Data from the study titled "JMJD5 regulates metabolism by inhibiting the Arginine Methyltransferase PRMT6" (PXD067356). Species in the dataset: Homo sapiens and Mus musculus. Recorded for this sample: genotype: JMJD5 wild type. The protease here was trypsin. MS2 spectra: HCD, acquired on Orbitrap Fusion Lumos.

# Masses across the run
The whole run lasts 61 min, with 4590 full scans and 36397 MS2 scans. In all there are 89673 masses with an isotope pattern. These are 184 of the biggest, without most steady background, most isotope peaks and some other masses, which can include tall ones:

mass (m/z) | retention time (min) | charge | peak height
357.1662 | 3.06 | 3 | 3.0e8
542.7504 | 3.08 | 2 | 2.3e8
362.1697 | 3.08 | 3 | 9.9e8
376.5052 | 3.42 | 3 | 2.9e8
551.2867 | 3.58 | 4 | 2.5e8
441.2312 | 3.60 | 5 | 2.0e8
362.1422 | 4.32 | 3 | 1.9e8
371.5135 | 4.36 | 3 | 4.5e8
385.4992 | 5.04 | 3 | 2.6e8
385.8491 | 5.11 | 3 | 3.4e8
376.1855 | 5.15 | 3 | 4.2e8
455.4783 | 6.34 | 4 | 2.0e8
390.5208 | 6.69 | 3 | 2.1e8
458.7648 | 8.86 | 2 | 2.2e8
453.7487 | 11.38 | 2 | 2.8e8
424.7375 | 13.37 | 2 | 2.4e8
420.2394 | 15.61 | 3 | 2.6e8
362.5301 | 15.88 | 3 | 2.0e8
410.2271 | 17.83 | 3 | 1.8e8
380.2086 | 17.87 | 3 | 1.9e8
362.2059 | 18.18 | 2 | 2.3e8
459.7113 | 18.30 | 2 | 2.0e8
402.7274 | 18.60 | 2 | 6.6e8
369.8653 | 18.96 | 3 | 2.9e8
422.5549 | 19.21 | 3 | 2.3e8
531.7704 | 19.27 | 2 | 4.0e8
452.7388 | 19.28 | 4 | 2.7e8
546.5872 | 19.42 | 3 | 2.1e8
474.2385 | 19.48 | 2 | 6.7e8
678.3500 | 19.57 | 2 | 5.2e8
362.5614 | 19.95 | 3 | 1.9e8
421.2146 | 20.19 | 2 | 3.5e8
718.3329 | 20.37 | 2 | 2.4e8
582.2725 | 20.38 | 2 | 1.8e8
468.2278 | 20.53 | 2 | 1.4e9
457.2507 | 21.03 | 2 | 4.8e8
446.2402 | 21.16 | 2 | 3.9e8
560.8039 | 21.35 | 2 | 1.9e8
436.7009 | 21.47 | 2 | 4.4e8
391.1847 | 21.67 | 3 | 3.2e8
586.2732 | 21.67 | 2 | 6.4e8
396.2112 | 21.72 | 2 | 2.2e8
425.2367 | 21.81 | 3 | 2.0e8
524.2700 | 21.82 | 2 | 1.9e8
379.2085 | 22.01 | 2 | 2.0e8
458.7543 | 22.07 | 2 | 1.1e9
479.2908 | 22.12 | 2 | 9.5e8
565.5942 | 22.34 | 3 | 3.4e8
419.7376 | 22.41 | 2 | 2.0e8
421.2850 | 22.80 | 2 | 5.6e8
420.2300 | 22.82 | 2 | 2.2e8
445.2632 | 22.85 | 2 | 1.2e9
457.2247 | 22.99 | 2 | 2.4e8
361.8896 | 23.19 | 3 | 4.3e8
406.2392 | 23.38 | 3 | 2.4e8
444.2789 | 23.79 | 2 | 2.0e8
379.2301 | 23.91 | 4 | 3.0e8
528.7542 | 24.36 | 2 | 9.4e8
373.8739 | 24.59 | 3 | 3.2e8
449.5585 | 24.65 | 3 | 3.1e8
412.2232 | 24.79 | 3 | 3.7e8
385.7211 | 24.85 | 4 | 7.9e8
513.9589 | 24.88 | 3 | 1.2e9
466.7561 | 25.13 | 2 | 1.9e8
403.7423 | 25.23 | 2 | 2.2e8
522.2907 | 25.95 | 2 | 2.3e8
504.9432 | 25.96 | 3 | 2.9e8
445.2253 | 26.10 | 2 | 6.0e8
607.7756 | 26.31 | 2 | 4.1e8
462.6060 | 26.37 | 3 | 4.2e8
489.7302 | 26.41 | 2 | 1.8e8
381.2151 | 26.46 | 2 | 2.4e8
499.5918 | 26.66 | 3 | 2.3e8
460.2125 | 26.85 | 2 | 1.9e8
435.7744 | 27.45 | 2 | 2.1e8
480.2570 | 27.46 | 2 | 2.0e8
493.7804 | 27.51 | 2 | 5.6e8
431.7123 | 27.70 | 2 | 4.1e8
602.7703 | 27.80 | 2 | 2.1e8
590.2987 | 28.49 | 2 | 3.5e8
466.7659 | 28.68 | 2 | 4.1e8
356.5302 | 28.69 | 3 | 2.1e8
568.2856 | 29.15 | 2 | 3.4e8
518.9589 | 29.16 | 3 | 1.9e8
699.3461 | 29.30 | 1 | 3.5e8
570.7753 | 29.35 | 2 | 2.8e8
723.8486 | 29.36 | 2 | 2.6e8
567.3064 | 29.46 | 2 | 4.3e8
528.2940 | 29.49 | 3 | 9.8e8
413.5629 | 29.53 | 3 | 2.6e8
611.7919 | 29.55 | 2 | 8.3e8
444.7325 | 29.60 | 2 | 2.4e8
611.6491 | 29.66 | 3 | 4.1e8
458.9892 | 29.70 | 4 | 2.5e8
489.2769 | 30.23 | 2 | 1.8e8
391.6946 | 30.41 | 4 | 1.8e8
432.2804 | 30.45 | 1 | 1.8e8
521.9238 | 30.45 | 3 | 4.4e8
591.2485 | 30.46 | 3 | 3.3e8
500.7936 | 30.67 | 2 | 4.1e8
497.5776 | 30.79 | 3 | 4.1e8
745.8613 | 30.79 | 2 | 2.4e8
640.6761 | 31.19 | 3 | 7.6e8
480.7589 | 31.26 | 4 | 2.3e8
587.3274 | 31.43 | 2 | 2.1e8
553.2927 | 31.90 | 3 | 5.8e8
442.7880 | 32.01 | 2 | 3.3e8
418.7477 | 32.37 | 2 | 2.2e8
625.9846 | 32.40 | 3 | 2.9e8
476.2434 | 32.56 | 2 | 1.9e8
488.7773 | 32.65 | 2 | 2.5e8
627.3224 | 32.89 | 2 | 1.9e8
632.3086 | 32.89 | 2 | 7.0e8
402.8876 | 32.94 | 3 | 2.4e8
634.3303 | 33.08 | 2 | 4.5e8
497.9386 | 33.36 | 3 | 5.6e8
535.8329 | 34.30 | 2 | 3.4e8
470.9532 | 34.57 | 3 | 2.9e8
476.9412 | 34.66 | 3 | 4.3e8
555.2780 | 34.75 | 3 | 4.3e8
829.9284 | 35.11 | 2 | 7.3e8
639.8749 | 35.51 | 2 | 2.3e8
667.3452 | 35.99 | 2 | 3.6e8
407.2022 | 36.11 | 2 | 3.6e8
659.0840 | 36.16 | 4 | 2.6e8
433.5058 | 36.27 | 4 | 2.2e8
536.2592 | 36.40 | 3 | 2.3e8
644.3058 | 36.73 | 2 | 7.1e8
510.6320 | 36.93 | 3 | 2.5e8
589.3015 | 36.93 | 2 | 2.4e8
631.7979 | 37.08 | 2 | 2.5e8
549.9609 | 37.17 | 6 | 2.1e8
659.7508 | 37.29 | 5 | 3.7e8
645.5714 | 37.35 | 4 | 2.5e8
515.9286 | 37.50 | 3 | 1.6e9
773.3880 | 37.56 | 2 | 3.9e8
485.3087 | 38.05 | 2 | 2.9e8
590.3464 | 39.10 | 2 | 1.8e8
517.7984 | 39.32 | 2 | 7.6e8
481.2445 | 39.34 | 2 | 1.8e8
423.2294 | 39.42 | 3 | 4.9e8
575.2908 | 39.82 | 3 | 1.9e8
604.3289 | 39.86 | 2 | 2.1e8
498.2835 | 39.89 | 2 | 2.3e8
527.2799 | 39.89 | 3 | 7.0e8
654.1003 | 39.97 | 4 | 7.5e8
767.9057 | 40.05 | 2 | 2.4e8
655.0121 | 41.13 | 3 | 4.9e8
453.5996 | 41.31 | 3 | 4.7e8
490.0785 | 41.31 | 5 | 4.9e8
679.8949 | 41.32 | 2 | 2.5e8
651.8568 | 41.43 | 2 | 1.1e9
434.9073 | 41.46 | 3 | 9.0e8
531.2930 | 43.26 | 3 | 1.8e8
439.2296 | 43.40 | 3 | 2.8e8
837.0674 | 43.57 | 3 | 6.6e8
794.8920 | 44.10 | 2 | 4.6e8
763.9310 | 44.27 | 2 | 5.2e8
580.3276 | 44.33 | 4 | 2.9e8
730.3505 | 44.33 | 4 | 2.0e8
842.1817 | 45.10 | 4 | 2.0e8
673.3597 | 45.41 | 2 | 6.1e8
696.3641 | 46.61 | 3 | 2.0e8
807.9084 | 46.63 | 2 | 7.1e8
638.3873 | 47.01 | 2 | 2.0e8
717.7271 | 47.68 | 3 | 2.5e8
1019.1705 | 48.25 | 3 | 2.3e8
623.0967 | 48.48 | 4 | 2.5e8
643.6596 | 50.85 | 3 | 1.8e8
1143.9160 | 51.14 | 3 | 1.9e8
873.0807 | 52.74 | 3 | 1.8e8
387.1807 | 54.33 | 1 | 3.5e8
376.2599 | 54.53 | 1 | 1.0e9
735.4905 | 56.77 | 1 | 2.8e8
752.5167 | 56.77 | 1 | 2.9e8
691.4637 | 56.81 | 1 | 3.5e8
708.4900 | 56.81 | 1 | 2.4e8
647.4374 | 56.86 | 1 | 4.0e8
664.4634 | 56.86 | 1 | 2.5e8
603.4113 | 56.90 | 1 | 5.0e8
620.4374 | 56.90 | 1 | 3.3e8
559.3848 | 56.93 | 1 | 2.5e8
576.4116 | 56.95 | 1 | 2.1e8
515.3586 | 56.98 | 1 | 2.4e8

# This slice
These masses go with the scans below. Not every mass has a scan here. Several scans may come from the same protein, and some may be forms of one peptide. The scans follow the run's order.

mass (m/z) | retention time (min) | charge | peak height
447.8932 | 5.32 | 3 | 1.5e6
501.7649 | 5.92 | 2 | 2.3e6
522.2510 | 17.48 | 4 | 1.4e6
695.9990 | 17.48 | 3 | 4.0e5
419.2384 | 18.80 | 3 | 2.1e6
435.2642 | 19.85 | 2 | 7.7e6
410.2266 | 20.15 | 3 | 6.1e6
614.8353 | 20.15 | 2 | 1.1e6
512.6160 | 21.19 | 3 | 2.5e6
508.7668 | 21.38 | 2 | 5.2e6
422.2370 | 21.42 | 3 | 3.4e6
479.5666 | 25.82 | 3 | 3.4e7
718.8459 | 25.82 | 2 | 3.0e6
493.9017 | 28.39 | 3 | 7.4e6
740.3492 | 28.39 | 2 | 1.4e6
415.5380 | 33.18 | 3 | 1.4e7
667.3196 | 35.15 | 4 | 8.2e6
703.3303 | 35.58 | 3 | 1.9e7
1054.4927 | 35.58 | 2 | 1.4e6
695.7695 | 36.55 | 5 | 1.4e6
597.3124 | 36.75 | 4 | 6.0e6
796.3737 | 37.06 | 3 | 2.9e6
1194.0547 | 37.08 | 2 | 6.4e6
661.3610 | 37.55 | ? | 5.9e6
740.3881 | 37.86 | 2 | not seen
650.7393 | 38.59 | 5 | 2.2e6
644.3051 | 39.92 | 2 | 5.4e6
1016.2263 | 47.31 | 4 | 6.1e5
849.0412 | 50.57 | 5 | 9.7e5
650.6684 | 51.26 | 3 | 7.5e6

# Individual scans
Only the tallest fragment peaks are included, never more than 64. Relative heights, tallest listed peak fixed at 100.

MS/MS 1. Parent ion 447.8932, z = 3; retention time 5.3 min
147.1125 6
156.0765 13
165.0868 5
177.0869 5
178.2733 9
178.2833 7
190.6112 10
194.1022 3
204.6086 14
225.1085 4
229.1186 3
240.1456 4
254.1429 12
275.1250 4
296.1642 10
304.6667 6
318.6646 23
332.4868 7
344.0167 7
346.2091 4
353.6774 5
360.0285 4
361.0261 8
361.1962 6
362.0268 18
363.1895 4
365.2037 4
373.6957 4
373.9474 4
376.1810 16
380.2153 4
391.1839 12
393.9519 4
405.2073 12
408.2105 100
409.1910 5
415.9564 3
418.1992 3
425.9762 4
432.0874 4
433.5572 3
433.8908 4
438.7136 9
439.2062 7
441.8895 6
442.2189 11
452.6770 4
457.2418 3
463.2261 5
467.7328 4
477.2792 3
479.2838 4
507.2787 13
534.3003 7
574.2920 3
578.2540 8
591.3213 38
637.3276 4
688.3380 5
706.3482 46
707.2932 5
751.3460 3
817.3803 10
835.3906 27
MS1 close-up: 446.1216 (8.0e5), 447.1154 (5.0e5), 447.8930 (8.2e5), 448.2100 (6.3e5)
Match: [Carbamyl]-RAHVEDGGSRSK - 85% / other - 15%
From: M-phase phosphoprotein 9 (MPHOSPH9, Q99550)
Annotated peaks:
y1 147.11
b3++ 204.61
internal VE 229.12
b4++ 254.14
y6++ 296.16
b5++ 318.66
y7++ 353.68
b6++ 376.18
a3 380.22
b3-NH3 391.18
b3 408.21
y8-H2O++ 409.19
y8++ 418.20
parent-H2O+++ 441.89
parent-NH3+++ 442.22
y9++ 467.73
y4 477.28
a4 479.28
b4 507.28
y5 534.30
y6-NH3 574.29
y6 591.32
y7-H2O 688.34
y7 706.35
b6 751.35
y8-H2O 817.38
y8 835.39

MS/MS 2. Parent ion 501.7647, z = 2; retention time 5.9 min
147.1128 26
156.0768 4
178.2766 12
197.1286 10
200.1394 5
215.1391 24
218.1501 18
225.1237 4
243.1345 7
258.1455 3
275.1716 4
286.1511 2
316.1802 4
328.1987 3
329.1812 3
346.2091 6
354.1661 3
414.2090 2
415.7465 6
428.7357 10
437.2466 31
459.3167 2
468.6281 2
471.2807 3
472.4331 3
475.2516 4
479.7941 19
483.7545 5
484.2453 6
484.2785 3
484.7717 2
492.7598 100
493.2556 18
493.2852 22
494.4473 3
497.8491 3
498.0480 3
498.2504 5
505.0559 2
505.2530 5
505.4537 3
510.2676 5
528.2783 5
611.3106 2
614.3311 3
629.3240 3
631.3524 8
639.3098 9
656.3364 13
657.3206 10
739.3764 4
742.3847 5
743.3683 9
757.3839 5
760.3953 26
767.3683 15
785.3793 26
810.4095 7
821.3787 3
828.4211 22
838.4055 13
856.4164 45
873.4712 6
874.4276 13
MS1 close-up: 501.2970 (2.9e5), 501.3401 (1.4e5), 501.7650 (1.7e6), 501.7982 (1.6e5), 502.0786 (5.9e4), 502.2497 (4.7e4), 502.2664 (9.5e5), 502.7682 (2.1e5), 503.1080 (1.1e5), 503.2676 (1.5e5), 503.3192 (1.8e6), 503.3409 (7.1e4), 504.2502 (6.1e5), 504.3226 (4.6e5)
Match: ELEREQAK - 99%
From: Protein ENL (MLLT1, Q03111)
Annotated peaks:
y1 147.11
y2-H2O 200.14
a2 215.14
y2 218.15
b2-H2O 225.12
b2 243.13
internal ER 286.15
y5++ 316.18
y3-H2O 328.20
y3-NH3 329.18
y3 346.21
b3-H2O 354.17
internal REQ 414.21
y7++ 437.25
y4 475.25
parent-H2O++ 492.76
parent-NH3++ 493.26
b4-H2O 510.27
b4 528.28
y5-NH3 614.33
a5 629.32
y5 631.35
b5-H2O 639.31
b5 657.32
y6-H2O 742.38
y6-NH3 743.37
a6 757.38
y6 760.40
b6-H2O 767.37
b6 785.38
a7 828.42
b7-H2O 838.41
b7 856.42
y7 873.47

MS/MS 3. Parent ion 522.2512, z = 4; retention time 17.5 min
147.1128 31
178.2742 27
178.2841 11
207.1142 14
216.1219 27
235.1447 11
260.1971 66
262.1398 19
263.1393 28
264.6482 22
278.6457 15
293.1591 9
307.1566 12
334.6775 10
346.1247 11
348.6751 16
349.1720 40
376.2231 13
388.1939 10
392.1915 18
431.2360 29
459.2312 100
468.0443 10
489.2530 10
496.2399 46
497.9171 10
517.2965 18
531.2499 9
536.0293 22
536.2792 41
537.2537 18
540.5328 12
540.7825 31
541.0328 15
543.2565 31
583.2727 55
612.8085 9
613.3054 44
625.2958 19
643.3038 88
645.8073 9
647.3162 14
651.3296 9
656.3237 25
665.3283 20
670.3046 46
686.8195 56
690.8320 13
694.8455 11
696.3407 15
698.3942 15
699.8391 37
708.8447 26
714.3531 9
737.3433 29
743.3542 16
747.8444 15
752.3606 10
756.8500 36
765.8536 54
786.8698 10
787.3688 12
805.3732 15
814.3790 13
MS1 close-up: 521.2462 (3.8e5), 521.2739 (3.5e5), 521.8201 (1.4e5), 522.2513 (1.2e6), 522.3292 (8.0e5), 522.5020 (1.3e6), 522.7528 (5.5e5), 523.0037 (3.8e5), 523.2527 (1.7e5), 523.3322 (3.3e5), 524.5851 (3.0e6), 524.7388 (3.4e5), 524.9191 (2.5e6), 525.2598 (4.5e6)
Match: GSRSAPGTSPRTSSSSSFSDK - 99%
From: Protein ENL (MLLT1, Q03111)
Annotated peaks:
y1 147.11
y2 262.14
b6++ 278.65
b7++ 307.16
b8-H2O++ 348.68
y3 349.17
b4 388.19
b9-H2O++ 392.19
a5 431.24
b5 459.23
y4 496.24
y16+++ 543.26
y5 583.27
b13-H2O++ 612.81
b7 613.31
y12++ 643.30
b14-H2O++ 656.32
b14++ 665.33
y6 670.30
y13++ 686.82
b8-H2O 696.34
b15-H2O++ 699.84
b15++ 708.84
b8 714.35
y14++ 737.34
b16-H2O++ 743.35
b16++ 752.36
y15-H2O++ 756.85
y15++ 765.85
b17-H2O++ 786.87
b17-NH3++ 787.37
y16-H2O++ 805.37
y16++ 814.38

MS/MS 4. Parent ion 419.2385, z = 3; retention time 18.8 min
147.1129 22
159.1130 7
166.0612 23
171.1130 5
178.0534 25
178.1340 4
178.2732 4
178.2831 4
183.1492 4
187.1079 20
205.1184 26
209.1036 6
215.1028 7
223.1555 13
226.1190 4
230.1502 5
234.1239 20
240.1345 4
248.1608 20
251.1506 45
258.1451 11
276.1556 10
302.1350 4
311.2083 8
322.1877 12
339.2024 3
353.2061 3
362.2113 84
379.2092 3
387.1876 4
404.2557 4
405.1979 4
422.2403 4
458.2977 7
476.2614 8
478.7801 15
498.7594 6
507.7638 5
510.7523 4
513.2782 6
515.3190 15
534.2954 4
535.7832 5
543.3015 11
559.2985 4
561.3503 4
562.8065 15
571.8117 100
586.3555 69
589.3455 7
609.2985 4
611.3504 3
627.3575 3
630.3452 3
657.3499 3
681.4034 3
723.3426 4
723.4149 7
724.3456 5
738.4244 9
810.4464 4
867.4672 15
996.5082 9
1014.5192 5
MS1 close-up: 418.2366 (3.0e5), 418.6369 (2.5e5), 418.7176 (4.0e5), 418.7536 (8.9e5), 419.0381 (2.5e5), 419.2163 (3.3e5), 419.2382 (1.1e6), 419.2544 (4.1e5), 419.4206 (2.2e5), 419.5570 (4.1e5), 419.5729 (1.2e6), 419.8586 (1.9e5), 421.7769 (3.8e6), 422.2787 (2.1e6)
Match: LGEGRLPKEEK - 99%
From: Protein ENL (MLLT1, Q03111)
Annotated peaks:
y1 147.11
b2 171.11
y2-H2O 258.15
y2 276.16
b7-H2O++ 353.21
b7++ 362.21
y3-H2O 387.19
y3 405.20
y8++ 478.78
b5 513.28
y9-H2O++ 534.30
y9++ 543.30
y10-H2O++ 562.81
y10++ 571.81
y5 630.35
b7 723.41
Looks chimeric with: IHAGPITK (2+, m/z 418.75): y2 248.16, b2 251.15, b3 322.19, b4 379.21, y4 458.30, b5 476.26, y5 515.32, y6 586.36, b6 589.35

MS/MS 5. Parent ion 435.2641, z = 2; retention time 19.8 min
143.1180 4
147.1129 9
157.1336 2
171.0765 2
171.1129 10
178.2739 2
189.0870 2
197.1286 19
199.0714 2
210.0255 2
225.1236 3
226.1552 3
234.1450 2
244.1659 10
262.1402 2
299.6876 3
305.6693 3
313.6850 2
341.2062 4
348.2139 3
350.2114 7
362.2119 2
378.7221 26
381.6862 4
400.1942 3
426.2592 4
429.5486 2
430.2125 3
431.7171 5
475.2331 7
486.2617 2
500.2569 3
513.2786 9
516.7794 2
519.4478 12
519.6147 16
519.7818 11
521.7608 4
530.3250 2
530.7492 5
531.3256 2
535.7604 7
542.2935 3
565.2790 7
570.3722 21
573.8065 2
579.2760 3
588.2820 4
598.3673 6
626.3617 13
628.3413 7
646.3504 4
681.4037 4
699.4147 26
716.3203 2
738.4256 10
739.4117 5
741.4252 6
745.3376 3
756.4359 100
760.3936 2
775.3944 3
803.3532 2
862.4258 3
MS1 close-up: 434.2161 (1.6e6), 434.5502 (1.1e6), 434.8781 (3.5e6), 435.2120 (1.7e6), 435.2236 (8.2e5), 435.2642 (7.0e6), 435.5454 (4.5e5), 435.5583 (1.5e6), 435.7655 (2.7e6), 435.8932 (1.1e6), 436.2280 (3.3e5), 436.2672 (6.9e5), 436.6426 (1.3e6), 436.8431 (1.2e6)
Compared with scan 4, this peptide measures about 386.18 Da lighter. Recurring here: scan 4's b2, b5, b7++ and y1. Shifted by that mass, divided by the ion's charge: that scan's y5 to 244.17 (y2 here), y9++ to 350.21 (y6++ here), y10++ to 378.72 (y7++ here).
Match: LGEGRLPK - 99%
From: Protein ENL (MLLT1, Q03111)
Annotated peaks:
a2 143.12
y1 147.11
b2 171.11
y2-H2O 226.16
y2 244.17
b6++ 313.69
y6-H2O++ 341.21
y6++ 350.21
b7++ 362.21
y7++ 378.72
internal GEGR 400.19
parent-H2O++ 426.26
b5 513.28
y5 570.37
a6 598.37
b6 626.36
y6-H2O 681.40
y6 699.41
y7-H2O 738.43
y7-NH3 739.41
y7 756.44

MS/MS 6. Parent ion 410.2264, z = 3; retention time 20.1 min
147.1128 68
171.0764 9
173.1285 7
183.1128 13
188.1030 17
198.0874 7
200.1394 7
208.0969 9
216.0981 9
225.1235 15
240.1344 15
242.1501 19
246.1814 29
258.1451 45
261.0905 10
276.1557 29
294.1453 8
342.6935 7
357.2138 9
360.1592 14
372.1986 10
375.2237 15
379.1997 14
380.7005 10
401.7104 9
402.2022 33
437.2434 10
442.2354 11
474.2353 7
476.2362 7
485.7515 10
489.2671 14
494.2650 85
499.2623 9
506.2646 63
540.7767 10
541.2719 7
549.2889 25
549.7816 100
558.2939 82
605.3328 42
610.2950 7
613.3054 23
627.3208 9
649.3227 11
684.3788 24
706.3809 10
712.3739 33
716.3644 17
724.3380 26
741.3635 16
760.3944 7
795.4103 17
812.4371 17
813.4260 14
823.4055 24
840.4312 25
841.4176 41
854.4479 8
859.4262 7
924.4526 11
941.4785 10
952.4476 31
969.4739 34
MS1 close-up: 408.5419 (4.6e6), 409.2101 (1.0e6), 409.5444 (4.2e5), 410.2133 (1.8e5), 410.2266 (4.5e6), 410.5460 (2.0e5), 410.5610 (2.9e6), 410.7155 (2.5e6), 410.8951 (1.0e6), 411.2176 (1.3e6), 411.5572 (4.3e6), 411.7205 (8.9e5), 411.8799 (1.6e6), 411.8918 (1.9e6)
Match: LQNIRDNVEK - 99%
From: Protein MIS12 homolog (MIS12, Q9H081)
Annotated peaks:
y1 147.11
b2-NH3 225.12
b2 242.15
y2-H2O 258.15
y2 276.16
y3-H2O 357.21
y3 375.22
y6++ 380.70
y7++ 437.24
y8-NH3++ 485.75
y4 489.27
y8++ 494.27
internal NIRD 499.26
y9-H2O++ 549.29
y9-NH3++ 549.78
y9++ 558.29
y6 760.39
b7 854.45

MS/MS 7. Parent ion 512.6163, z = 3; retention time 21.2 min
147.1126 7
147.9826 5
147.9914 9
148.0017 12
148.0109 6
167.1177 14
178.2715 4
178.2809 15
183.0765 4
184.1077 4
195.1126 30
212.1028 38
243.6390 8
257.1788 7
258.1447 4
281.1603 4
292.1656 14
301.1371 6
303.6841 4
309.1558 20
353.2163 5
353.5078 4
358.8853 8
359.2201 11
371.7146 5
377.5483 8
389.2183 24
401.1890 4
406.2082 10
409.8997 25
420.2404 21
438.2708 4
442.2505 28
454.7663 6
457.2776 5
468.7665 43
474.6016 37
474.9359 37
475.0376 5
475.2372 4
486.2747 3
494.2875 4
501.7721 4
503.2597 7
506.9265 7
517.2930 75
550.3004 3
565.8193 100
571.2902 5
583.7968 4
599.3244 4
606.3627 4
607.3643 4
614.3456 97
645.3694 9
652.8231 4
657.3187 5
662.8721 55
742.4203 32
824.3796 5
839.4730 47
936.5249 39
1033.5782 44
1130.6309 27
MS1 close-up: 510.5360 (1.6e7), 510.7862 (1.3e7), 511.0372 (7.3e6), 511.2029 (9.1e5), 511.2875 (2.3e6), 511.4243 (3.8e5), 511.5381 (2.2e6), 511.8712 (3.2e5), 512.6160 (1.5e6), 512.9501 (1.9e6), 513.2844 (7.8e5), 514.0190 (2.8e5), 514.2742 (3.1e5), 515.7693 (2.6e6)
Match: GGPPPPPPPPPRASSK - 99%
From: Protein ENL (MLLT1, Q03111)
Annotated peaks:
y1 147.11
internal PP-CO 167.12
a3 184.11
internal PP 195.11
b3 212.10
a4 281.16
internal PPP 292.17
b4 309.16
y7++ 371.71
internal PPPP 389.22
b5 406.21
y8++ 420.24
y13+++ 442.25
y9++ 468.77
y14+++ 474.60
y14+++ isotope 474.94
internal PPPPP 486.27
b6 503.26
y10++ 517.29
y11++ 565.82
b13-H2O++ 599.32
y12++ 614.35
y6 645.37
y13++ 662.87
y7 742.42
y8 839.47
y9 936.52
y10 1033.58
y11 1130.63

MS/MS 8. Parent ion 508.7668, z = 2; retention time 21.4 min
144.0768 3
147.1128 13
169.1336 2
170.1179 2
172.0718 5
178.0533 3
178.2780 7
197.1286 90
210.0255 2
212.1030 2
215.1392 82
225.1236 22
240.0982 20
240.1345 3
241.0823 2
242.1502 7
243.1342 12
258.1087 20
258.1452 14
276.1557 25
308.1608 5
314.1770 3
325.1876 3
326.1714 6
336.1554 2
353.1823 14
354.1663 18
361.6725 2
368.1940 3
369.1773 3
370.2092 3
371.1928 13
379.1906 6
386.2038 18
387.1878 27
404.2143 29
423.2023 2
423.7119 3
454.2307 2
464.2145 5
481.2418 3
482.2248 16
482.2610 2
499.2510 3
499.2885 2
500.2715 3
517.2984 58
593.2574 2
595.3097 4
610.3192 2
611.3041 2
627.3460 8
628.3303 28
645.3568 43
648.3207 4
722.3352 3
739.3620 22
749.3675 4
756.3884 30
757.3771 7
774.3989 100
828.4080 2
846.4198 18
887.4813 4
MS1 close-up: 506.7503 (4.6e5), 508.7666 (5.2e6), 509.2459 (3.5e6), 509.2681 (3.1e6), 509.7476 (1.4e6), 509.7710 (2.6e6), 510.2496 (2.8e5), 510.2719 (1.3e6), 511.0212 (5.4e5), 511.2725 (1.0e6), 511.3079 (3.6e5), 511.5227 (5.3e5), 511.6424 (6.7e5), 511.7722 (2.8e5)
Match: EIEQLQEK - 99%
From: Protein MIS12 homolog (MIS12, Q9H081)
Annotated peaks:
y1 147.11
a2 215.14
b2-H2O 225.12
internal EQ-H2O 240.10
internal QL 242.15
b2 243.13
internal EQ 258.11
y2-H2O 258.15
y2 276.16
y5-H2O++ 314.18
internal IEQ-H2O 353.18
b3-H2O 354.17
internal QLQ 370.21
internal IEQ 371.19
y6-NH3++ 379.19
y3-H2O 386.20
y3-NH3 387.19
y3 404.21
b4-H2O 482.22
internal EQLQ 499.25
y4-H2O 499.29
y4-NH3 500.27
y4 517.30
b5-H2O 595.31
y5-H2O 627.35
y5-NH3 628.33
y5 645.36
y6-H2O 756.39
y6-NH3 757.38
y6 774.40
y7 887.48

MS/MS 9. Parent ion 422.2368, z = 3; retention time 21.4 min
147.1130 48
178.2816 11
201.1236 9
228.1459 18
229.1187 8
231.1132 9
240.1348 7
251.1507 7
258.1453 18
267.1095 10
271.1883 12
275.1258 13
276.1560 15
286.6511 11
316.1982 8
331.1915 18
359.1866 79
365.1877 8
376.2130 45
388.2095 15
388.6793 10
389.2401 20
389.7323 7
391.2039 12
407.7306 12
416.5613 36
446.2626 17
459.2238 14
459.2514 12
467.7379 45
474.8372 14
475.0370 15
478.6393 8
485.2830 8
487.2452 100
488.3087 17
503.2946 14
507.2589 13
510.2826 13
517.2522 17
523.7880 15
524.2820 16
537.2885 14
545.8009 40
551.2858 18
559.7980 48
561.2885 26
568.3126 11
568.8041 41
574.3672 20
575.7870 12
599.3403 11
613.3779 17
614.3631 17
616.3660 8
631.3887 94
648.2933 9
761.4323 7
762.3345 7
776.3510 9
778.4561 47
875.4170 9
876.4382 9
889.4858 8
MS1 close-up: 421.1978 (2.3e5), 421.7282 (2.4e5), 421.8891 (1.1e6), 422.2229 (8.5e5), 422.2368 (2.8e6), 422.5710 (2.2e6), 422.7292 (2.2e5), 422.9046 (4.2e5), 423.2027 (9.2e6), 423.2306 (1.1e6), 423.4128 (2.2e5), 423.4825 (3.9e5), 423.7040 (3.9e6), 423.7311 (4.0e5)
Match: RAMQFGSRIAK - 99%
From: Asparagine synthetase domain-containing protein 1 (ASNSD1, Q9NWL6)
Annotated peaks:
y1 147.11
y2-NH3 201.12
b2 228.15
y6++ 316.20
a3 331.19
b3 359.19
y7++ 389.73
parent-NH3+++ 416.56
b8-NH3++ 459.22
a4 459.25
b8++ 467.74
b4 487.25
b9++ 524.28
y10-H2O++ 545.80
b10-NH3++ 551.29
b10++ 559.80
y5 574.37
y6-H2O 613.38
y6-NH3 614.36
y6 631.39
y7-NH3 761.43
y7 778.46
y8-NH3 889.49
Looks chimeric with: IHHEMQVLEK (3+, m/z 421.89): b2 251.15, y2 276.16, b3 388.21, y3 389.24, y4 488.31, b4 517.25, y5 616.37, b5 648.29, b6 776.35, b7 875.42

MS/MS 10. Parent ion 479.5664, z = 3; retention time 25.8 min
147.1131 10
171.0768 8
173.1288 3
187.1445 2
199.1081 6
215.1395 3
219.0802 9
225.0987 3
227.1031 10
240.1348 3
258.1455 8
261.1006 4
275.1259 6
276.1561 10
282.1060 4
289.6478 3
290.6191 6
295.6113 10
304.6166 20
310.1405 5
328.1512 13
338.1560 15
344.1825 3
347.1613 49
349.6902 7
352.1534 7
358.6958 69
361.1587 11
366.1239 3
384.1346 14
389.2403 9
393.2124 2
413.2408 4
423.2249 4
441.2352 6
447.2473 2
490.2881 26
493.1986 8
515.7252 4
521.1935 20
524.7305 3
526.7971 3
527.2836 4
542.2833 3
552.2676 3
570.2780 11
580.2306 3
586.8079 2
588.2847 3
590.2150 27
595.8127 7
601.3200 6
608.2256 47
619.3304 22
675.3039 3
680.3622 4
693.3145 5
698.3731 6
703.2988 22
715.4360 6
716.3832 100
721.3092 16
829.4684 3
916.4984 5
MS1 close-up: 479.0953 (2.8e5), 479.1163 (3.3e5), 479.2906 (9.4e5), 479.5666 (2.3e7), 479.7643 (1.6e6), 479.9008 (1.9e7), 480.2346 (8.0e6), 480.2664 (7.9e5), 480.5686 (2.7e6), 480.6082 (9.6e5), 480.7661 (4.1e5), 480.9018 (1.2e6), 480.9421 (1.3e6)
Match: DMHHSLPETLEK - 99%
From: M-phase phosphoprotein 9 (MPHOSPH9, Q99550)
Annotated peaks:
y1 147.11
internal TL-CO 187.14
internal PE-CO 199.11
internal TL 215.14
a2 219.08
internal HS 225.10
internal PE 227.10
y2-H2O 258.15
b4++ 261.10
internal HH 275.13
y2 276.16
b5-H2O++ 295.61
b5++ 304.62
internal PET-H2O 310.14
internal PET 328.15
internal ETL 344.18
y6-H2O++ 349.69
b6-H2O++ 352.15
y6++ 358.70
b6++ 361.16
b3-H2O 366.12
b3 384.13
y3 389.24
internal LPET 441.24
y4 490.29
a4 493.20
b9-H2O++ 515.73
b4 521.19
b9++ 524.73
y9++ 527.28
internal PETLE 570.28
a5 580.23
y10-H2O++ 586.81
b5-H2O 590.22
y10++ 595.81
y5-H2O 601.32
b5 608.23
y5 619.33
a6 693.31
y6-H2O 698.37
b6-H2O 703.30
y6 716.38
b6 721.31
y7 829.47
y8 916.50

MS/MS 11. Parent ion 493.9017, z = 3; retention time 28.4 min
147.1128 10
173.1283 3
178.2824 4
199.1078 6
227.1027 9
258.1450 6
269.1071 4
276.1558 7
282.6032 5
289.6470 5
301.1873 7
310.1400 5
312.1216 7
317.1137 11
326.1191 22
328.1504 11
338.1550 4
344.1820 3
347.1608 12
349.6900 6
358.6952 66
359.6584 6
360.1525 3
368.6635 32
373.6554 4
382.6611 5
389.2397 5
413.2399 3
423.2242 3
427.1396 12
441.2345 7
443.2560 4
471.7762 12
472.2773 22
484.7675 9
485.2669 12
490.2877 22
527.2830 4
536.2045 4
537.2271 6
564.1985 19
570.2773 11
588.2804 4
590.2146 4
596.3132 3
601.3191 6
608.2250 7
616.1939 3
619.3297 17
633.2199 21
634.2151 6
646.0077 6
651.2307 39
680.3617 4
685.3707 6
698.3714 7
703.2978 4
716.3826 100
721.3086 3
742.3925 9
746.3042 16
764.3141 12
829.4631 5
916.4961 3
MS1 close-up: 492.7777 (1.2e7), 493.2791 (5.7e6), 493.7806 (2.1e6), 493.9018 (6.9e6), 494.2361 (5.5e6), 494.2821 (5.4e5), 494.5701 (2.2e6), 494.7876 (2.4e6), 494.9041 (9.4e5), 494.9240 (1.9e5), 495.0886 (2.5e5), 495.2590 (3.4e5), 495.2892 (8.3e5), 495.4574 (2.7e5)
Against scan 10, this peptide measures about 43.01 Da heavier. Recurring here: scan 10's y3, y4, y5, y6, y6++, y7, y8 and y9++. Shifted by that mass, divided by the ion's charge: that scan's b3 to 427.14, b4 to 564.20, b4++ to 282.60, b5 to 651.23, b5++ to 326.12.
Match: [Carbamyl]-DMHHSLPETLEK - 90%
From: M-phase phosphoprotein 9 (MPHOSPH9, Q99550)
Annotated peaks:
y1 147.11
internal PE-CO 199.11
internal PE 227.10
y2-H2O 258.15
internal MH 269.11
y2 276.16
b4++ 282.60
internal PET-H2O 310.14
b5-H2O++ 317.11
b5++ 326.12
internal PET 328.15
internal ETL 344.18
y6-H2O++ 349.69
y6++ 358.70
b6-H2O++ 373.66
b6++ 382.66
y3 389.24
b3 427.14
internal LPET 441.23
y4-H2O 472.28
y4 490.29
y9++ 527.28
a4 536.20
b9-H2O++ 537.23
b4 564.20
internal PETLE 570.28
y5-H2O 601.32
y5 619.33
b5-H2O 633.22
b5 651.23
y6-H2O 698.37
y6 716.38
b6-H2O 746.30
b6 764.31
y7 829.46
y8 916.50

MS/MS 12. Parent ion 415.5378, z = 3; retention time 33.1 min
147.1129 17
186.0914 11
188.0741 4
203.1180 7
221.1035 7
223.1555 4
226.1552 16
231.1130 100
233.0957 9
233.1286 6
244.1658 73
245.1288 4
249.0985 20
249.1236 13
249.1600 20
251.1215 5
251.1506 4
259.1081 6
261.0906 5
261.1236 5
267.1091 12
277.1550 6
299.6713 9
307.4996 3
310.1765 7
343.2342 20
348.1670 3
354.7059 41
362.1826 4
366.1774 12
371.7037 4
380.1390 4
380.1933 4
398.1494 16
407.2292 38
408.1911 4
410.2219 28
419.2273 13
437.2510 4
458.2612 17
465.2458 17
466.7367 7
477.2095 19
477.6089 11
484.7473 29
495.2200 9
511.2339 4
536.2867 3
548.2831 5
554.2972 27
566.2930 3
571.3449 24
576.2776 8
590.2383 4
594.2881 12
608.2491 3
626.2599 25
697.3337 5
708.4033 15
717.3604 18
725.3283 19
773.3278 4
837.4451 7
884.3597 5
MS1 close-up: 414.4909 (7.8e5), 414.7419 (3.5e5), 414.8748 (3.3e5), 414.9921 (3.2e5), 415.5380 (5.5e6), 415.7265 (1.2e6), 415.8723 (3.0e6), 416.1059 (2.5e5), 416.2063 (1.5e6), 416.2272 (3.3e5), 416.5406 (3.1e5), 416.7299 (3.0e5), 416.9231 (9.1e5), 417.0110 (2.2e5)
Match: EFMEHIDVPK - 99%
From: M-phase phosphoprotein 9 (MPHOSPH9, Q99550)
Annotated peaks:
y1 147.11
y2-H2O 226.16
y2 244.17
a2 249.12
b2-H2O 259.11
y3 343.23
y6++ 354.71
internal EHI-H2O 362.18
internal HID 366.18
internal MEH-H2O 380.14
internal EHI 380.19
internal MEH 398.15
y7-H2O++ 410.22
y7++ 419.23
y4 458.26
internal HIDV 465.25
y8++ 484.75
internal EHID 495.22
internal MEHI 511.23
y5 571.34
y6 708.40
y7 837.45
b7-H2O 884.36

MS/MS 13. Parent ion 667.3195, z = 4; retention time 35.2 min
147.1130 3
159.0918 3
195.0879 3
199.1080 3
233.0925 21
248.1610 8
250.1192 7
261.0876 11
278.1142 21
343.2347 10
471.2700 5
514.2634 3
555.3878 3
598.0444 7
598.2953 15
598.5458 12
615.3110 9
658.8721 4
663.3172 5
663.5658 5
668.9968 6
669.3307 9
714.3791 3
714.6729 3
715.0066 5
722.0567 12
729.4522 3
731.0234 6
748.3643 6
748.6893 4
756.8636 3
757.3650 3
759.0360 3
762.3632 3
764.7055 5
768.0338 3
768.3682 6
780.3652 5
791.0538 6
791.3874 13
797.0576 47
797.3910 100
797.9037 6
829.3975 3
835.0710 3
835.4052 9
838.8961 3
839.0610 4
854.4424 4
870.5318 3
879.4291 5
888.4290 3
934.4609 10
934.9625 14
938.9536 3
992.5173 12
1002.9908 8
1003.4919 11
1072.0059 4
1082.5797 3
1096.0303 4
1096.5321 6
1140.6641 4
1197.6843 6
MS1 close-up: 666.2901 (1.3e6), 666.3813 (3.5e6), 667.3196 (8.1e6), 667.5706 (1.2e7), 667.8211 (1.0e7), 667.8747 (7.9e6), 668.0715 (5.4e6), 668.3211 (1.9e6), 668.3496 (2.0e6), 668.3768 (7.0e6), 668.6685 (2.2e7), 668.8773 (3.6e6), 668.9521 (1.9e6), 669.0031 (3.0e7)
Match: YNPTWHC[Carbamidomethyl]IVGRNFGSYVTHETK - 99%
From: Dynein light chain 1, cytoplasmic (DYNLL1, P63167) (or a close relative)
Annotated peaks:
y1 147.11
immonium W 159.09
y2 248.16
a2 250.12
b2-NH3 261.09
b2 278.11
y4 514.26
y20++++ 598.04
y20++++ isotope 598.30
y20++++ 2nd isotope 598.55
y5 615.31
y17+++ 669.00
y17+++ isotope 669.33
y6 714.38
y18+++ 731.02
y13++ 748.36
y19+++ 764.71
y20+++ 797.06
y20+++ isotope 797.39
y14++ 797.90
y21+++ 835.07
y21+++ isotope 835.41
y15++ 854.44
y16++ 934.46
y16++ isotope 934.96
y17++ 1002.99
y9-H2O 1003.49
y18++ 1096.03
y18++ isotope 1096.53
Looks chimeric with: HGGNVSLDVLPVK (2+, m/z 667.87): b2 195.09, y3 343.23, y5 555.39, b8 780.37, y8 870.53, b9 879.43, b10 992.52, y11 1140.66, y12 1197.68

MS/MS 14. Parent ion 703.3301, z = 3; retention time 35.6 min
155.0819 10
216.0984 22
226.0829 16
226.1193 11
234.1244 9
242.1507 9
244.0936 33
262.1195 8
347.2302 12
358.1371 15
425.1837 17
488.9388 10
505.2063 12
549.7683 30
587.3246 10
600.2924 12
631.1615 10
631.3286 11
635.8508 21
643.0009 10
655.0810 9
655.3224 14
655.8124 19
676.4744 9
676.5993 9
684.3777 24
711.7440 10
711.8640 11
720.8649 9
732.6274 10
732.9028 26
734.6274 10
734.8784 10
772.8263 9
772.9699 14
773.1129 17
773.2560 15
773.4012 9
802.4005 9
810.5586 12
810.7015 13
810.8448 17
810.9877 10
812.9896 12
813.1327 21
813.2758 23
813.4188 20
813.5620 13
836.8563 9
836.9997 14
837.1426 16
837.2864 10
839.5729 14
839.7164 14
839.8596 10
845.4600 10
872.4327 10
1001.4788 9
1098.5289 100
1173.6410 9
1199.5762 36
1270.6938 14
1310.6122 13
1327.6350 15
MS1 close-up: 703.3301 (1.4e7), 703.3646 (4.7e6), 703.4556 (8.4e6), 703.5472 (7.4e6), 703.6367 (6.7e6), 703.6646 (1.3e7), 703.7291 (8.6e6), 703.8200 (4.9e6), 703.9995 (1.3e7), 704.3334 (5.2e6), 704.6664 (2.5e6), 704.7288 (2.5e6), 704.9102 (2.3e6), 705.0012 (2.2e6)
Match: NENFYIQTPEEC[Carbamidomethyl]HVSLK - 99%
From: M-phase phosphoprotein 9 (MPHOSPH9, Q99550)
Annotated peaks:
a2 216.10
b2-H2O 226.08
internal NF-CO 234.12
internal IQ 242.15
b2 244.09
internal NF 262.12
y3 347.23
b3 358.14
internal NFY 425.18
b4 505.21
y9++ 549.77
y10++ 600.29
y11-H2O++ 655.32
y11-NH3++ 655.81
y12-H2O++ 711.86
y12++ 720.86
y13++ 802.40
y7 872.43
y8 1001.48
y9 1098.53
y10 1199.58
y11-NH3 1310.61
y11 1327.64

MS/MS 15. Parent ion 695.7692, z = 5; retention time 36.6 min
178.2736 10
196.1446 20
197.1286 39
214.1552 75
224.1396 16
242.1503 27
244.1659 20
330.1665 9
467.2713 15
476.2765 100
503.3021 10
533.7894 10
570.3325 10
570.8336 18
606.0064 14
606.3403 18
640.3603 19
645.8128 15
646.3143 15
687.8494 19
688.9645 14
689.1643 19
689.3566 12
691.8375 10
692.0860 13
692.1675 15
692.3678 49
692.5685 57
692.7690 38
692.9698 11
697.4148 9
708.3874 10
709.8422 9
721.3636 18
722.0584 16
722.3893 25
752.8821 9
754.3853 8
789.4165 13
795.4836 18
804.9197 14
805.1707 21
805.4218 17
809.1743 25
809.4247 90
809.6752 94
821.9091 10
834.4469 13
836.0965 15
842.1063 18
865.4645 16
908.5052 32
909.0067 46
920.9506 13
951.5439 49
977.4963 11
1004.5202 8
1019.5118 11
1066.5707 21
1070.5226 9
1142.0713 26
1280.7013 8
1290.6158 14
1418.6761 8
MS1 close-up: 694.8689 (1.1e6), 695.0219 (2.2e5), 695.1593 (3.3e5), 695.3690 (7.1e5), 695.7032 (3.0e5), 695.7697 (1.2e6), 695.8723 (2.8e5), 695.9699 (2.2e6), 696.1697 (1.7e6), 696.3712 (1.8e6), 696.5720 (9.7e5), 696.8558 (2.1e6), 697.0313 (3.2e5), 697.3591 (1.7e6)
Match: QLPERNLTSASNPNHPPEVLTLDPTLHMKPK - 90%
From: M-phase phosphoprotein 9 (MPHOSPH9, Q99550)
Annotated peaks:
a2 214.16
b2-H2O 224.14
b2 242.15
y2 244.17
internal TLD 330.17
y8-H2O++ 467.27
y8++ 476.28
y4 503.30
y9++ 533.79
y16+++ 606.01
b5-H2O 606.34
y5 640.36
parent-H2O^5 692.17
parent-NH3^5 692.37
parent-NH3^5 isotope 692.57
parent-NH3^5 2nd isotope 692.77
parent-NH3^5 3rd isotope 692.97
internal PTLHMK 708.39
b6-NH3 721.36
y19+++ 722.06
y19+++ isotope 722.39
b14-H2O++ 752.88
b7-NH3 834.45
b23+++ 842.11
y16++ 908.51
y16++ isotope 909.01
y8 951.54
y9 1066.57
y11 1280.70

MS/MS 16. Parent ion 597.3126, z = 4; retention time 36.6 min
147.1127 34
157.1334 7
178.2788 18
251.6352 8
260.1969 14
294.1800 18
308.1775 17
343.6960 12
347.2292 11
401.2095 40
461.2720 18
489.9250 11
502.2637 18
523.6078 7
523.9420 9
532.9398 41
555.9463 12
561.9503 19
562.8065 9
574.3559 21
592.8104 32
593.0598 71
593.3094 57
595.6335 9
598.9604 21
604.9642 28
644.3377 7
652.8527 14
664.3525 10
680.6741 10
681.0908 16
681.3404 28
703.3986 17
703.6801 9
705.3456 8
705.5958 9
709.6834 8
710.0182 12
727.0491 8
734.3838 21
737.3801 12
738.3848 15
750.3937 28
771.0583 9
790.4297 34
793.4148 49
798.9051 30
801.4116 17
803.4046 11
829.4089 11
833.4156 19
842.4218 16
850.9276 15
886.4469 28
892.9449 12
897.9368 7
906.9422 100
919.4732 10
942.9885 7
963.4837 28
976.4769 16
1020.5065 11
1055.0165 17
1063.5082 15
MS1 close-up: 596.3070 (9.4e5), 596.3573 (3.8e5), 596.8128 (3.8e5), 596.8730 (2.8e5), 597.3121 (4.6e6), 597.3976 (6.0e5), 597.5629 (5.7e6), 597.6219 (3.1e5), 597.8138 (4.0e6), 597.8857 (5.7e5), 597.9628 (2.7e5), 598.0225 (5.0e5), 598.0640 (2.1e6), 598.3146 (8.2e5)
Match: HARHIADLRAYYESEINSLK - 99%
From: M-phase phosphoprotein 9 (MPHOSPH9, Q99550)
Annotated peaks:
y1 147.11
b4++ 251.64
y2 260.20
b5++ 308.18
b6++ 343.70
y3 347.23
b7++ 401.21
y4 461.27
b12+++ 489.93
b4 502.26
b13+++ 532.94
b14+++ 561.95
b10-NH3++ 562.81
y5 574.36
parent-H2O++++ 592.81
parent-NH3++++ 593.06
parent-NH3++++ isotope 593.31
b15+++ 604.96
b11-NH3++ 644.34
b11++ 652.85
b17+++ 680.67
y6 703.40
b18+++ 709.68
b18+++ isotope 710.02
b12++ 734.38
y19+++ 750.39
y7 790.43
y13++ 793.41
b13++ 798.91
b7 801.41
b14-H2O++ 833.42
b14++ 842.42
y14++ 850.93
y15++ 886.45
b15-H2O++ 897.94
b15++ 906.94
y8 919.47
y16++ 942.99
b16++ 963.48
b17++ 1020.51
b18-H2O++ 1055.02

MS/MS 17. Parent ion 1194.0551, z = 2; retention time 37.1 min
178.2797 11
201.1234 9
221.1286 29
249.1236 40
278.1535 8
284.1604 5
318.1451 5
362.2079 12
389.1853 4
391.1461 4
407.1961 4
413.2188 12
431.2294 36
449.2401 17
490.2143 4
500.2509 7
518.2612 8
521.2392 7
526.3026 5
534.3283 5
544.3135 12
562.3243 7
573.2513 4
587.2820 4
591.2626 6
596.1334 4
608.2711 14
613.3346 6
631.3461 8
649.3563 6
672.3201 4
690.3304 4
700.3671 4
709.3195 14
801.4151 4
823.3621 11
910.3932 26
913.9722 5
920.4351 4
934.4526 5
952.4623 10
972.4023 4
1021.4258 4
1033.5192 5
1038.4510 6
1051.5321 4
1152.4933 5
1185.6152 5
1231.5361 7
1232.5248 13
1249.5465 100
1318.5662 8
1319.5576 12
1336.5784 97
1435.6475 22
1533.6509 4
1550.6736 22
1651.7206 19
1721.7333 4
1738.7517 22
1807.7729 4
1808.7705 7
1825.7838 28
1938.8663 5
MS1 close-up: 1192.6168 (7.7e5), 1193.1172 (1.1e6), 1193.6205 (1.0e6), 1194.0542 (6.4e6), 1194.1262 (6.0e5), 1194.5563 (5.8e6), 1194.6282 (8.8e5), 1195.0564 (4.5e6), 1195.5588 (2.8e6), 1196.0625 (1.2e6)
Match: TFISLSSTDVSPNQSNTSNEMK - 99%
From: M-phase phosphoprotein 9 (MPHOSPH9, Q99550)
Annotated peaks:
internal IS 201.12
a2 221.13
b2 249.12
y2 278.15
internal VSP 284.16
b3 362.21
y3-H2O 389.19
internal SSTD 391.15
y3 407.20
b4-H2O 431.23
b4 449.24
y4 521.24
a5 534.33
b5-H2O 544.31
b5 562.32
y5 608.27
b6-H2O 631.35
b6 649.36
y6 709.32
y7 823.36
y8 910.39
b9-H2O 934.45
b9 952.46
y9-NH3 1021.43
b10-H2O 1033.52
y9 1038.45
b10 1051.53
y10 1152.49
y11-H2O 1231.54
y11-NH3 1232.52
y11 1249.55
y12-H2O 1318.57
y12-NH3 1319.56
y12 1336.58
y13 1435.65
y14-NH3 1533.65
y14 1550.67
y15 1651.72
y16-NH3 1721.73
y16 1738.75
y17-H2O 1807.77
y17-NH3 1808.77
y17 1825.78
y18 1938.87

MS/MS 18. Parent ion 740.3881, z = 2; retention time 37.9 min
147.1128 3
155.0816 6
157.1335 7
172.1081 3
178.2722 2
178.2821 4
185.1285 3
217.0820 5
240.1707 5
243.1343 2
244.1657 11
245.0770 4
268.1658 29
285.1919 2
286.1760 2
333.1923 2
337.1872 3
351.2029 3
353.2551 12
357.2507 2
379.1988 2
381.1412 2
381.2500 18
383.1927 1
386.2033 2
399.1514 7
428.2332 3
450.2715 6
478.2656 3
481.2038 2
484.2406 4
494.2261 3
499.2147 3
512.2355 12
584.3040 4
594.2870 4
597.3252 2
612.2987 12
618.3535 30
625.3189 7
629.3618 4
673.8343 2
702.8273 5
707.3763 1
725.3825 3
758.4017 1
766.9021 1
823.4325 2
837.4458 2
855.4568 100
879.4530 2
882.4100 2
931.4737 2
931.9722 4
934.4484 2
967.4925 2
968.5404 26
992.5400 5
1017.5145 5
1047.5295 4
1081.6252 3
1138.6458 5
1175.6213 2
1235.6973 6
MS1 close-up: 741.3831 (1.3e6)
Match: DEPGLLPEGGSALPK - 99%
From: NHS-like protein 2 (NHSL2, Q5HYW2)
Annotated peaks:
y1 147.11
internal PG 155.08
internal AL-CO 157.13
internal AL 185.13
a2 217.08
y2 244.17
b2 245.08
internal PGL 268.17
y3 357.25
b4-H2O 381.14
internal PGLL 381.25
b4 399.15
y9++ 428.23
a5 484.24
b5-H2O 494.23
internal PEGGSA 499.21
b5 512.24
a6 597.33
y13++ 618.35
b6 625.32
y7 629.36
y8 758.40
y9-H2O 837.45
y9 855.46
y10 968.54
y11 1081.63
y12 1138.65
y13 1235.70

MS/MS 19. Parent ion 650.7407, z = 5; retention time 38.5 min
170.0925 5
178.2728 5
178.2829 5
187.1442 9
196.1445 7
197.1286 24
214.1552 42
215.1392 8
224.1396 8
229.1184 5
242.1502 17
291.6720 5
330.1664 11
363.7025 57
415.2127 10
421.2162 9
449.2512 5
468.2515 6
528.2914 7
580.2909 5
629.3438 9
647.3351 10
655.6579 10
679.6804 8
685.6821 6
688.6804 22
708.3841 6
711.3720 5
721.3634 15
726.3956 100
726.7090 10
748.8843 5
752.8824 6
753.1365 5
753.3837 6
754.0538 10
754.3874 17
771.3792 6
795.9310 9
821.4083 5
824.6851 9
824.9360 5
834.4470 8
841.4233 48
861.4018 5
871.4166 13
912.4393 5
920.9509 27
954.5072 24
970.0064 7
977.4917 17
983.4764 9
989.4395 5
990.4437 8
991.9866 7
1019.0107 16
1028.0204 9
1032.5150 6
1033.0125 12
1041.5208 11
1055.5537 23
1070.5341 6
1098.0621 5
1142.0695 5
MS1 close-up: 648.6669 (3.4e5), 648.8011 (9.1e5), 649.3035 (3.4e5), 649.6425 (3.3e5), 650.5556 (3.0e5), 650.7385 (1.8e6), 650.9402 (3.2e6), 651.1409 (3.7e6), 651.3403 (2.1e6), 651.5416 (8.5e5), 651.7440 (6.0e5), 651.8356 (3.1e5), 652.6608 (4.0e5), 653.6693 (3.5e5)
Relative to scan 15, the neutral mass is about 225.14 Da lighter. Shared peaks include scan 15's b2. Shifted by that mass, divided by the ion's charge: that scan's y5 to 415.21 (y3 here), y8 to 726.40 (y6 here), y8++ to 363.70 (y6++ here), y9 to 841.42 (y7 here), y9++ to 421.22 (y7++ here).
Match: QLPERNLTSASNPNHPPEVLTLDPTLHMK - 99%
From: M-phase phosphoprotein 9 (MPHOSPH9, Q99550)
Annotated peaks:
internal LT-CO 187.14
internal LT-H2O 197.13
a2 214.16
internal LT 215.14
b2-H2O 224.14
internal EV 229.12
b2 242.15
internal TLD 330.17
y6++ 363.70
y3 415.21
y7++ 421.22
internal PTLH 449.25
y4 528.29
internal PTLHM 580.29
y5 629.34
parent-NH3^5 647.34
y6-H2O 708.38
b6-NH3 721.36
y6 726.40
b14-H2O++ 752.88
b14-H2O++ isotope 753.38
y14++ 795.93
b15-H2O++ 821.41
b7-NH3 834.45
y7 841.42
y8 954.51
y17++ 970.01
b18-NH3++ 983.48
b18++ 991.99
b19-H2O++ 1032.52
b19-NH3++ 1033.01
b19++ 1041.52
y9 1055.55
b20++ 1098.06

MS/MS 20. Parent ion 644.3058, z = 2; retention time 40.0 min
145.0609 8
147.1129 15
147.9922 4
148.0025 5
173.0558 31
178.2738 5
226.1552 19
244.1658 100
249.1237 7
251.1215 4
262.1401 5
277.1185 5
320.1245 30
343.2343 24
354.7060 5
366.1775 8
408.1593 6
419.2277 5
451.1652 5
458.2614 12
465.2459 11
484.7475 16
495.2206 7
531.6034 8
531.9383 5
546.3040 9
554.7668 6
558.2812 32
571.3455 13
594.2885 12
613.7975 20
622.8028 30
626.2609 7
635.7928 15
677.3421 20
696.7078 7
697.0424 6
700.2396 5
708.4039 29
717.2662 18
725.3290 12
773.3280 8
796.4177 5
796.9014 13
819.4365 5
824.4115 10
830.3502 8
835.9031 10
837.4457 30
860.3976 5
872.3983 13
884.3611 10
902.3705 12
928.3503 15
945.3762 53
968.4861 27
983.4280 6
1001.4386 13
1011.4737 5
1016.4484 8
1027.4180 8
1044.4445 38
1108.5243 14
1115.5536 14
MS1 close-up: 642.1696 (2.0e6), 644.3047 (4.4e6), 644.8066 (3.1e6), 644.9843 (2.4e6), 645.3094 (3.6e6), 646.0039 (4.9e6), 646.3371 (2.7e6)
Relative to scan 12, this peptide measures about 43.01 Da heavier. Shared peaks include scan 12's y3, y4, y5, y6, y6++, y7, y7++ and y8++.
Match: [Carbamyl]-EFMEHIDVPK - 90%
From: M-phase phosphoprotein 9 (MPHOSPH9, Q99550)
Annotated peaks:
a1 145.06
y1 147.11
b1 173.06
y2-H2O 226.16
y2 244.17
b2 320.12
y3 343.23
y6++ 354.71
internal HID 366.18
internal FME 408.16
y7++ 419.23
b3 451.17
y4 458.26
internal HIDV 465.25
y8++ 484.75
internal EHID 495.22
y9++ 558.28
y5 571.35
parent-NH3++ 635.79
y6 708.40
b5 717.27
y7-H2O 819.44
b6 830.35
y7 837.45
b7 945.38
y8 968.49
a8 1016.45
b8 1044.44
y9 1115.55

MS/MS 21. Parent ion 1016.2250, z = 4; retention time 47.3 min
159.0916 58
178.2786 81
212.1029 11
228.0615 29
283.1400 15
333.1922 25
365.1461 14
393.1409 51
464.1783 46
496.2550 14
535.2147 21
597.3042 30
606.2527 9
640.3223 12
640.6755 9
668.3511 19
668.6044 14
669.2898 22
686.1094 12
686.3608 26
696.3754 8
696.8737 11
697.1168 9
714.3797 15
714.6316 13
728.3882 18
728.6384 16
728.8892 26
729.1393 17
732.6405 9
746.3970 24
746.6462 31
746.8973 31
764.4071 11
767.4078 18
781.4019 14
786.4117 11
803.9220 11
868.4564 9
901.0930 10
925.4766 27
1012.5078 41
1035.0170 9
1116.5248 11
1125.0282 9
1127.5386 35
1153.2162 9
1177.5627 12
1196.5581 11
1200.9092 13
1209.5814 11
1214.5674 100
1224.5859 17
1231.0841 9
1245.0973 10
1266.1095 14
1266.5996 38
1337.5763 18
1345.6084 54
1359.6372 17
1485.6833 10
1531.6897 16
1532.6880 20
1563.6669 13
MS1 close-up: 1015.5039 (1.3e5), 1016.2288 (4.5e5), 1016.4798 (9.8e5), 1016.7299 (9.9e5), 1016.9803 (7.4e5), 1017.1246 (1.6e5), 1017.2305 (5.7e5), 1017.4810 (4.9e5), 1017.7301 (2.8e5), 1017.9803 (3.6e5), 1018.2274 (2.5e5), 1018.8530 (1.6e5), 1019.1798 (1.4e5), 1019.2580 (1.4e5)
Match: [Carbamyl]-SDFAAATHPRAFYLSKPDETPNAWMSDSGTGLTYWK - 40% / other - 60%
From: M-phase phosphoprotein 9 (MPHOSPH9, Q99550), if the peptide is right
Annotated peaks:
immonium W 159.09
internal PN 212.10
b2-H2O 228.06
internal PNA 283.14
y2 333.19
a3 365.15
b3 393.14
b4 464.18
y3 496.26
b5 535.21
y4 597.30
b6 606.25
y6 767.41
y7 868.46
y8 925.48
y9 1012.51
b20-NH3++ 1116.52
b20++ 1125.03
y10 1127.54
y11-H2O 1196.56
y11 1214.57
b23++ 1266.11
y12 1345.61
y13 1531.69
y13 isotope 1532.69

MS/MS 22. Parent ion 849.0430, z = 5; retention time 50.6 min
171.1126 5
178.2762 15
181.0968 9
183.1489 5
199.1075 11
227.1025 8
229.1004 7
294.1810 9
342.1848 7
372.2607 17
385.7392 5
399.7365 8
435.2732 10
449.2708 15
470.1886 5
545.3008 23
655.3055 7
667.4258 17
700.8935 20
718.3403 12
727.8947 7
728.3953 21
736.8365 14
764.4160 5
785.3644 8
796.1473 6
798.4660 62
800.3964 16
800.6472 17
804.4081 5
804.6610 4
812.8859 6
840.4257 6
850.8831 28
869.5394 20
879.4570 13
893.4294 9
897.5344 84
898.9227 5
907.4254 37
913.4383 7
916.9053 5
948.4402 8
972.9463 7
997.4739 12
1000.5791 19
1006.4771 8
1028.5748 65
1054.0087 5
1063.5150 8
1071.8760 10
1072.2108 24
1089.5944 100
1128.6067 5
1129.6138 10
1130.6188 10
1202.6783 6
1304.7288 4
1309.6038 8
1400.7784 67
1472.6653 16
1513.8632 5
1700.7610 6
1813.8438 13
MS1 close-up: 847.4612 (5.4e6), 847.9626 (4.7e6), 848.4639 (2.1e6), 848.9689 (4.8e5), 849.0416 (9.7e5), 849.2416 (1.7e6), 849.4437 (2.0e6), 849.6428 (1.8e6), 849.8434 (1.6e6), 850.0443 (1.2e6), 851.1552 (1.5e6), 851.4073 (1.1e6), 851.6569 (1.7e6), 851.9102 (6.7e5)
Match: LLRAGGVMVMPEGADTVSRPSPDYPMLPTIPLSAFSDPKK - 90%
From: Protein ENL (MLLT1, Q03111)
Annotated peaks:
internal PT-CO 171.11
internal PT-H2O 181.10
internal PT 199.11
internal PE 227.10
internal MP 229.10
internal PML 342.18
y3 372.26
b8++ 399.74
b9++ 449.27
internal PEGAD 470.19
y10++ 545.30
b7 667.43
y13++ 700.89
b8 798.47
a9 869.54
y8 879.46
b9 897.53
a10 1000.58
b10 1028.57
y30+++ 1071.88
y30+++ isotope 1072.21
y10 1089.59
y11 1202.68
y13 1400.78
y14 1513.86

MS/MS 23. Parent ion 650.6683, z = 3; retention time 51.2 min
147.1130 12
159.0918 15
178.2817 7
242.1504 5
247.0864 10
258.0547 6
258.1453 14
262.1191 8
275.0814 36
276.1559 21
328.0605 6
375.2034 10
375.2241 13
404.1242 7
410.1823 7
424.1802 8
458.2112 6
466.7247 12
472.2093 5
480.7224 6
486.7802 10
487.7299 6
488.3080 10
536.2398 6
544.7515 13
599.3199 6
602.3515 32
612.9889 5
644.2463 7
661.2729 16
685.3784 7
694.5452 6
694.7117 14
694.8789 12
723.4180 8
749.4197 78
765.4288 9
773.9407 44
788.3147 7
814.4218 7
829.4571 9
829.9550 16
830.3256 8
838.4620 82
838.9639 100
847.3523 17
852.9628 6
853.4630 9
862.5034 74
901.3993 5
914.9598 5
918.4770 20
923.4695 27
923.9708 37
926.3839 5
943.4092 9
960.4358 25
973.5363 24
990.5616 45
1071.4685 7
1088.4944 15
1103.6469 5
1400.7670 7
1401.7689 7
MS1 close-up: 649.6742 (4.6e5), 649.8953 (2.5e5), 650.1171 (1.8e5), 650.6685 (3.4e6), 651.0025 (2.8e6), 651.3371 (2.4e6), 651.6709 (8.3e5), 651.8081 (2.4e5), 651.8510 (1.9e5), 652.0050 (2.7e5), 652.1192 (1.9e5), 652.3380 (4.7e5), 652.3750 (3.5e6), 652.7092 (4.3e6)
Match: NC[Carbamidomethyl]ETRWLQLFNLVEK - 99%
From: M-phase phosphoprotein 9 (MPHOSPH9, Q99550)
Annotated peaks:
y1 147.11
immonium W 159.09
internal LQ 242.15
a2 247.09
b2-NH3 258.05
y2-H2O 258.15
internal FN 262.12
b2 275.08
y2 276.16
internal LFN 375.20
y3 375.22
b3 404.12
b6++ 424.18
b7-NH3++ 472.21
b7++ 480.72
y8-H2O++ 486.78
y4 488.31
b8-NH3++ 536.24
b8++ 544.75
y5 602.35
b5-NH3 644.25
b5 661.27
y11++ 723.42
y6 749.42
y12-NH3++ 765.43
y12++ 773.94
y13-H2O++ 829.46
y13-NH3++ 829.96
b6-NH3 830.33
y13++ 838.46
y13++ isotope 838.96
b6 847.35
y7 862.50
y14++ 918.48
b7-NH3 943.41
b7 960.44
y8-NH3 973.54
y8 990.56
b8-NH3 1071.47
b8 1088.49
y9 1103.65

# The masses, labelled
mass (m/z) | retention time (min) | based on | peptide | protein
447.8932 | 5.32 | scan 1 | [Carbamyl]-RAHVEDGGSRSK | MPHOSPH9
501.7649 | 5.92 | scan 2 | ELEREQAK | MLLT1
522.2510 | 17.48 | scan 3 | GSRSAPGTSPRTSSSSSFSDK | MLLT1
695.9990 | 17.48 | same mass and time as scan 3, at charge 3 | GSRSAPGTSPRTSSSSSFSDK | MLLT1
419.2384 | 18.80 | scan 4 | LGEGRLPKEEK | MLLT1
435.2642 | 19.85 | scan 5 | LGEGRLPK | MLLT1
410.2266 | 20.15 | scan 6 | LQNIRDNVEK | MIS12
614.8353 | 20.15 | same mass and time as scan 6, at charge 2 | LQNIRDNVEK | MIS12
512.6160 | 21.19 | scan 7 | GGPPPPPPPPPRASSK | MLLT1
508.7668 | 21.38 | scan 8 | EIEQLQEK | MIS12
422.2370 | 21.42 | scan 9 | RAMQFGSRIAK | ASNSD1
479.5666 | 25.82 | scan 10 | DMHHSLPETLEK | MPHOSPH9
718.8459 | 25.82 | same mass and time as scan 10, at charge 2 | DMHHSLPETLEK | MPHOSPH9
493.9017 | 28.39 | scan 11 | [Carbamyl]-DMHHSLPETLEK | MPHOSPH9
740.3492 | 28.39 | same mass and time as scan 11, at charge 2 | [Carbamyl]-DMHHSLPETLEK | MPHOSPH9
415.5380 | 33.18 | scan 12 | EFMEHIDVPK | MPHOSPH9
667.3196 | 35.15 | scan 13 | YNPTWHC[Carbamidomethyl]IVGRNFGSYVTHETK | DYNLL1 (or a close relative)
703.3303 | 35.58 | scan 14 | NENFYIQTPEEC[Carbamidomethyl]HVSLK | MPHOSPH9
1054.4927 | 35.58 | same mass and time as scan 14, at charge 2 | NENFYIQTPEEC[Carbamidomethyl]HVSLK | MPHOSPH9
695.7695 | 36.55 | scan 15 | QLPERNLTSASNPNHPPEVLTLDPTLHMKPK | MPHOSPH9
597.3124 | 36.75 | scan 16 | HARHIADLRAYYESEINSLK | MPHOSPH9
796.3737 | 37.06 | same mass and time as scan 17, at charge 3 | TFISLSSTDVSPNQSNTSNEMK | MPHOSPH9
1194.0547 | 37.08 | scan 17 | TFISLSSTDVSPNQSNTSNEMK | MPHOSPH9
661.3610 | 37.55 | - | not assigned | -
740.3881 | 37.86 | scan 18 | DEPGLLPEGGSALPK | NHSL2
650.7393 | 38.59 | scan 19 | QLPERNLTSASNPNHPPEVLTLDPTLHMK | MPHOSPH9
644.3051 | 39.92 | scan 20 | [Carbamyl]-EFMEHIDVPK | MPHOSPH9
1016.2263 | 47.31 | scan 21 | [Carbamyl]-SDFAAATHPRAFYLSKPDETPNAWMSDSGTGLTYWK (only a guess) | MPHOSPH9, if the peptide is right
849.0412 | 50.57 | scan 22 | LLRAGGVMVMPEGADTVSRPSPDYPMLPTIPLSAFSDPKK | MLLT1
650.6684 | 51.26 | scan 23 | NC[Carbamidomethyl]ETRWLQLFNLVEK | MPHOSPH9

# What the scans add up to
- Scans 1, 10, 11, 12, 14, 15, 16, 17, 19, 20 and 23: 9 peptides of M-phase phosphoprotein 9 (MPHOSPH9, Q99550). These scans cover residues 84-98, 217-226, 245-261, 308-319, 373-406, 423-453 and 603-622 of its 1183 residues. Scan 21 may belong here too.
- Scans 2, 3, 4, 5, 7 and 22: 6 peptides of Protein ENL (MLLT1, Q03111). These scans cover residues 135-174, 217-224, 233-243, 270-285 and 307-327 of its 559 residues.
- Scans 6 and 8: 2 peptides of Protein MIS12 homolog (MIS12, Q9H081). These scans cover residues 120-127 and 188-197 of its 205 residues.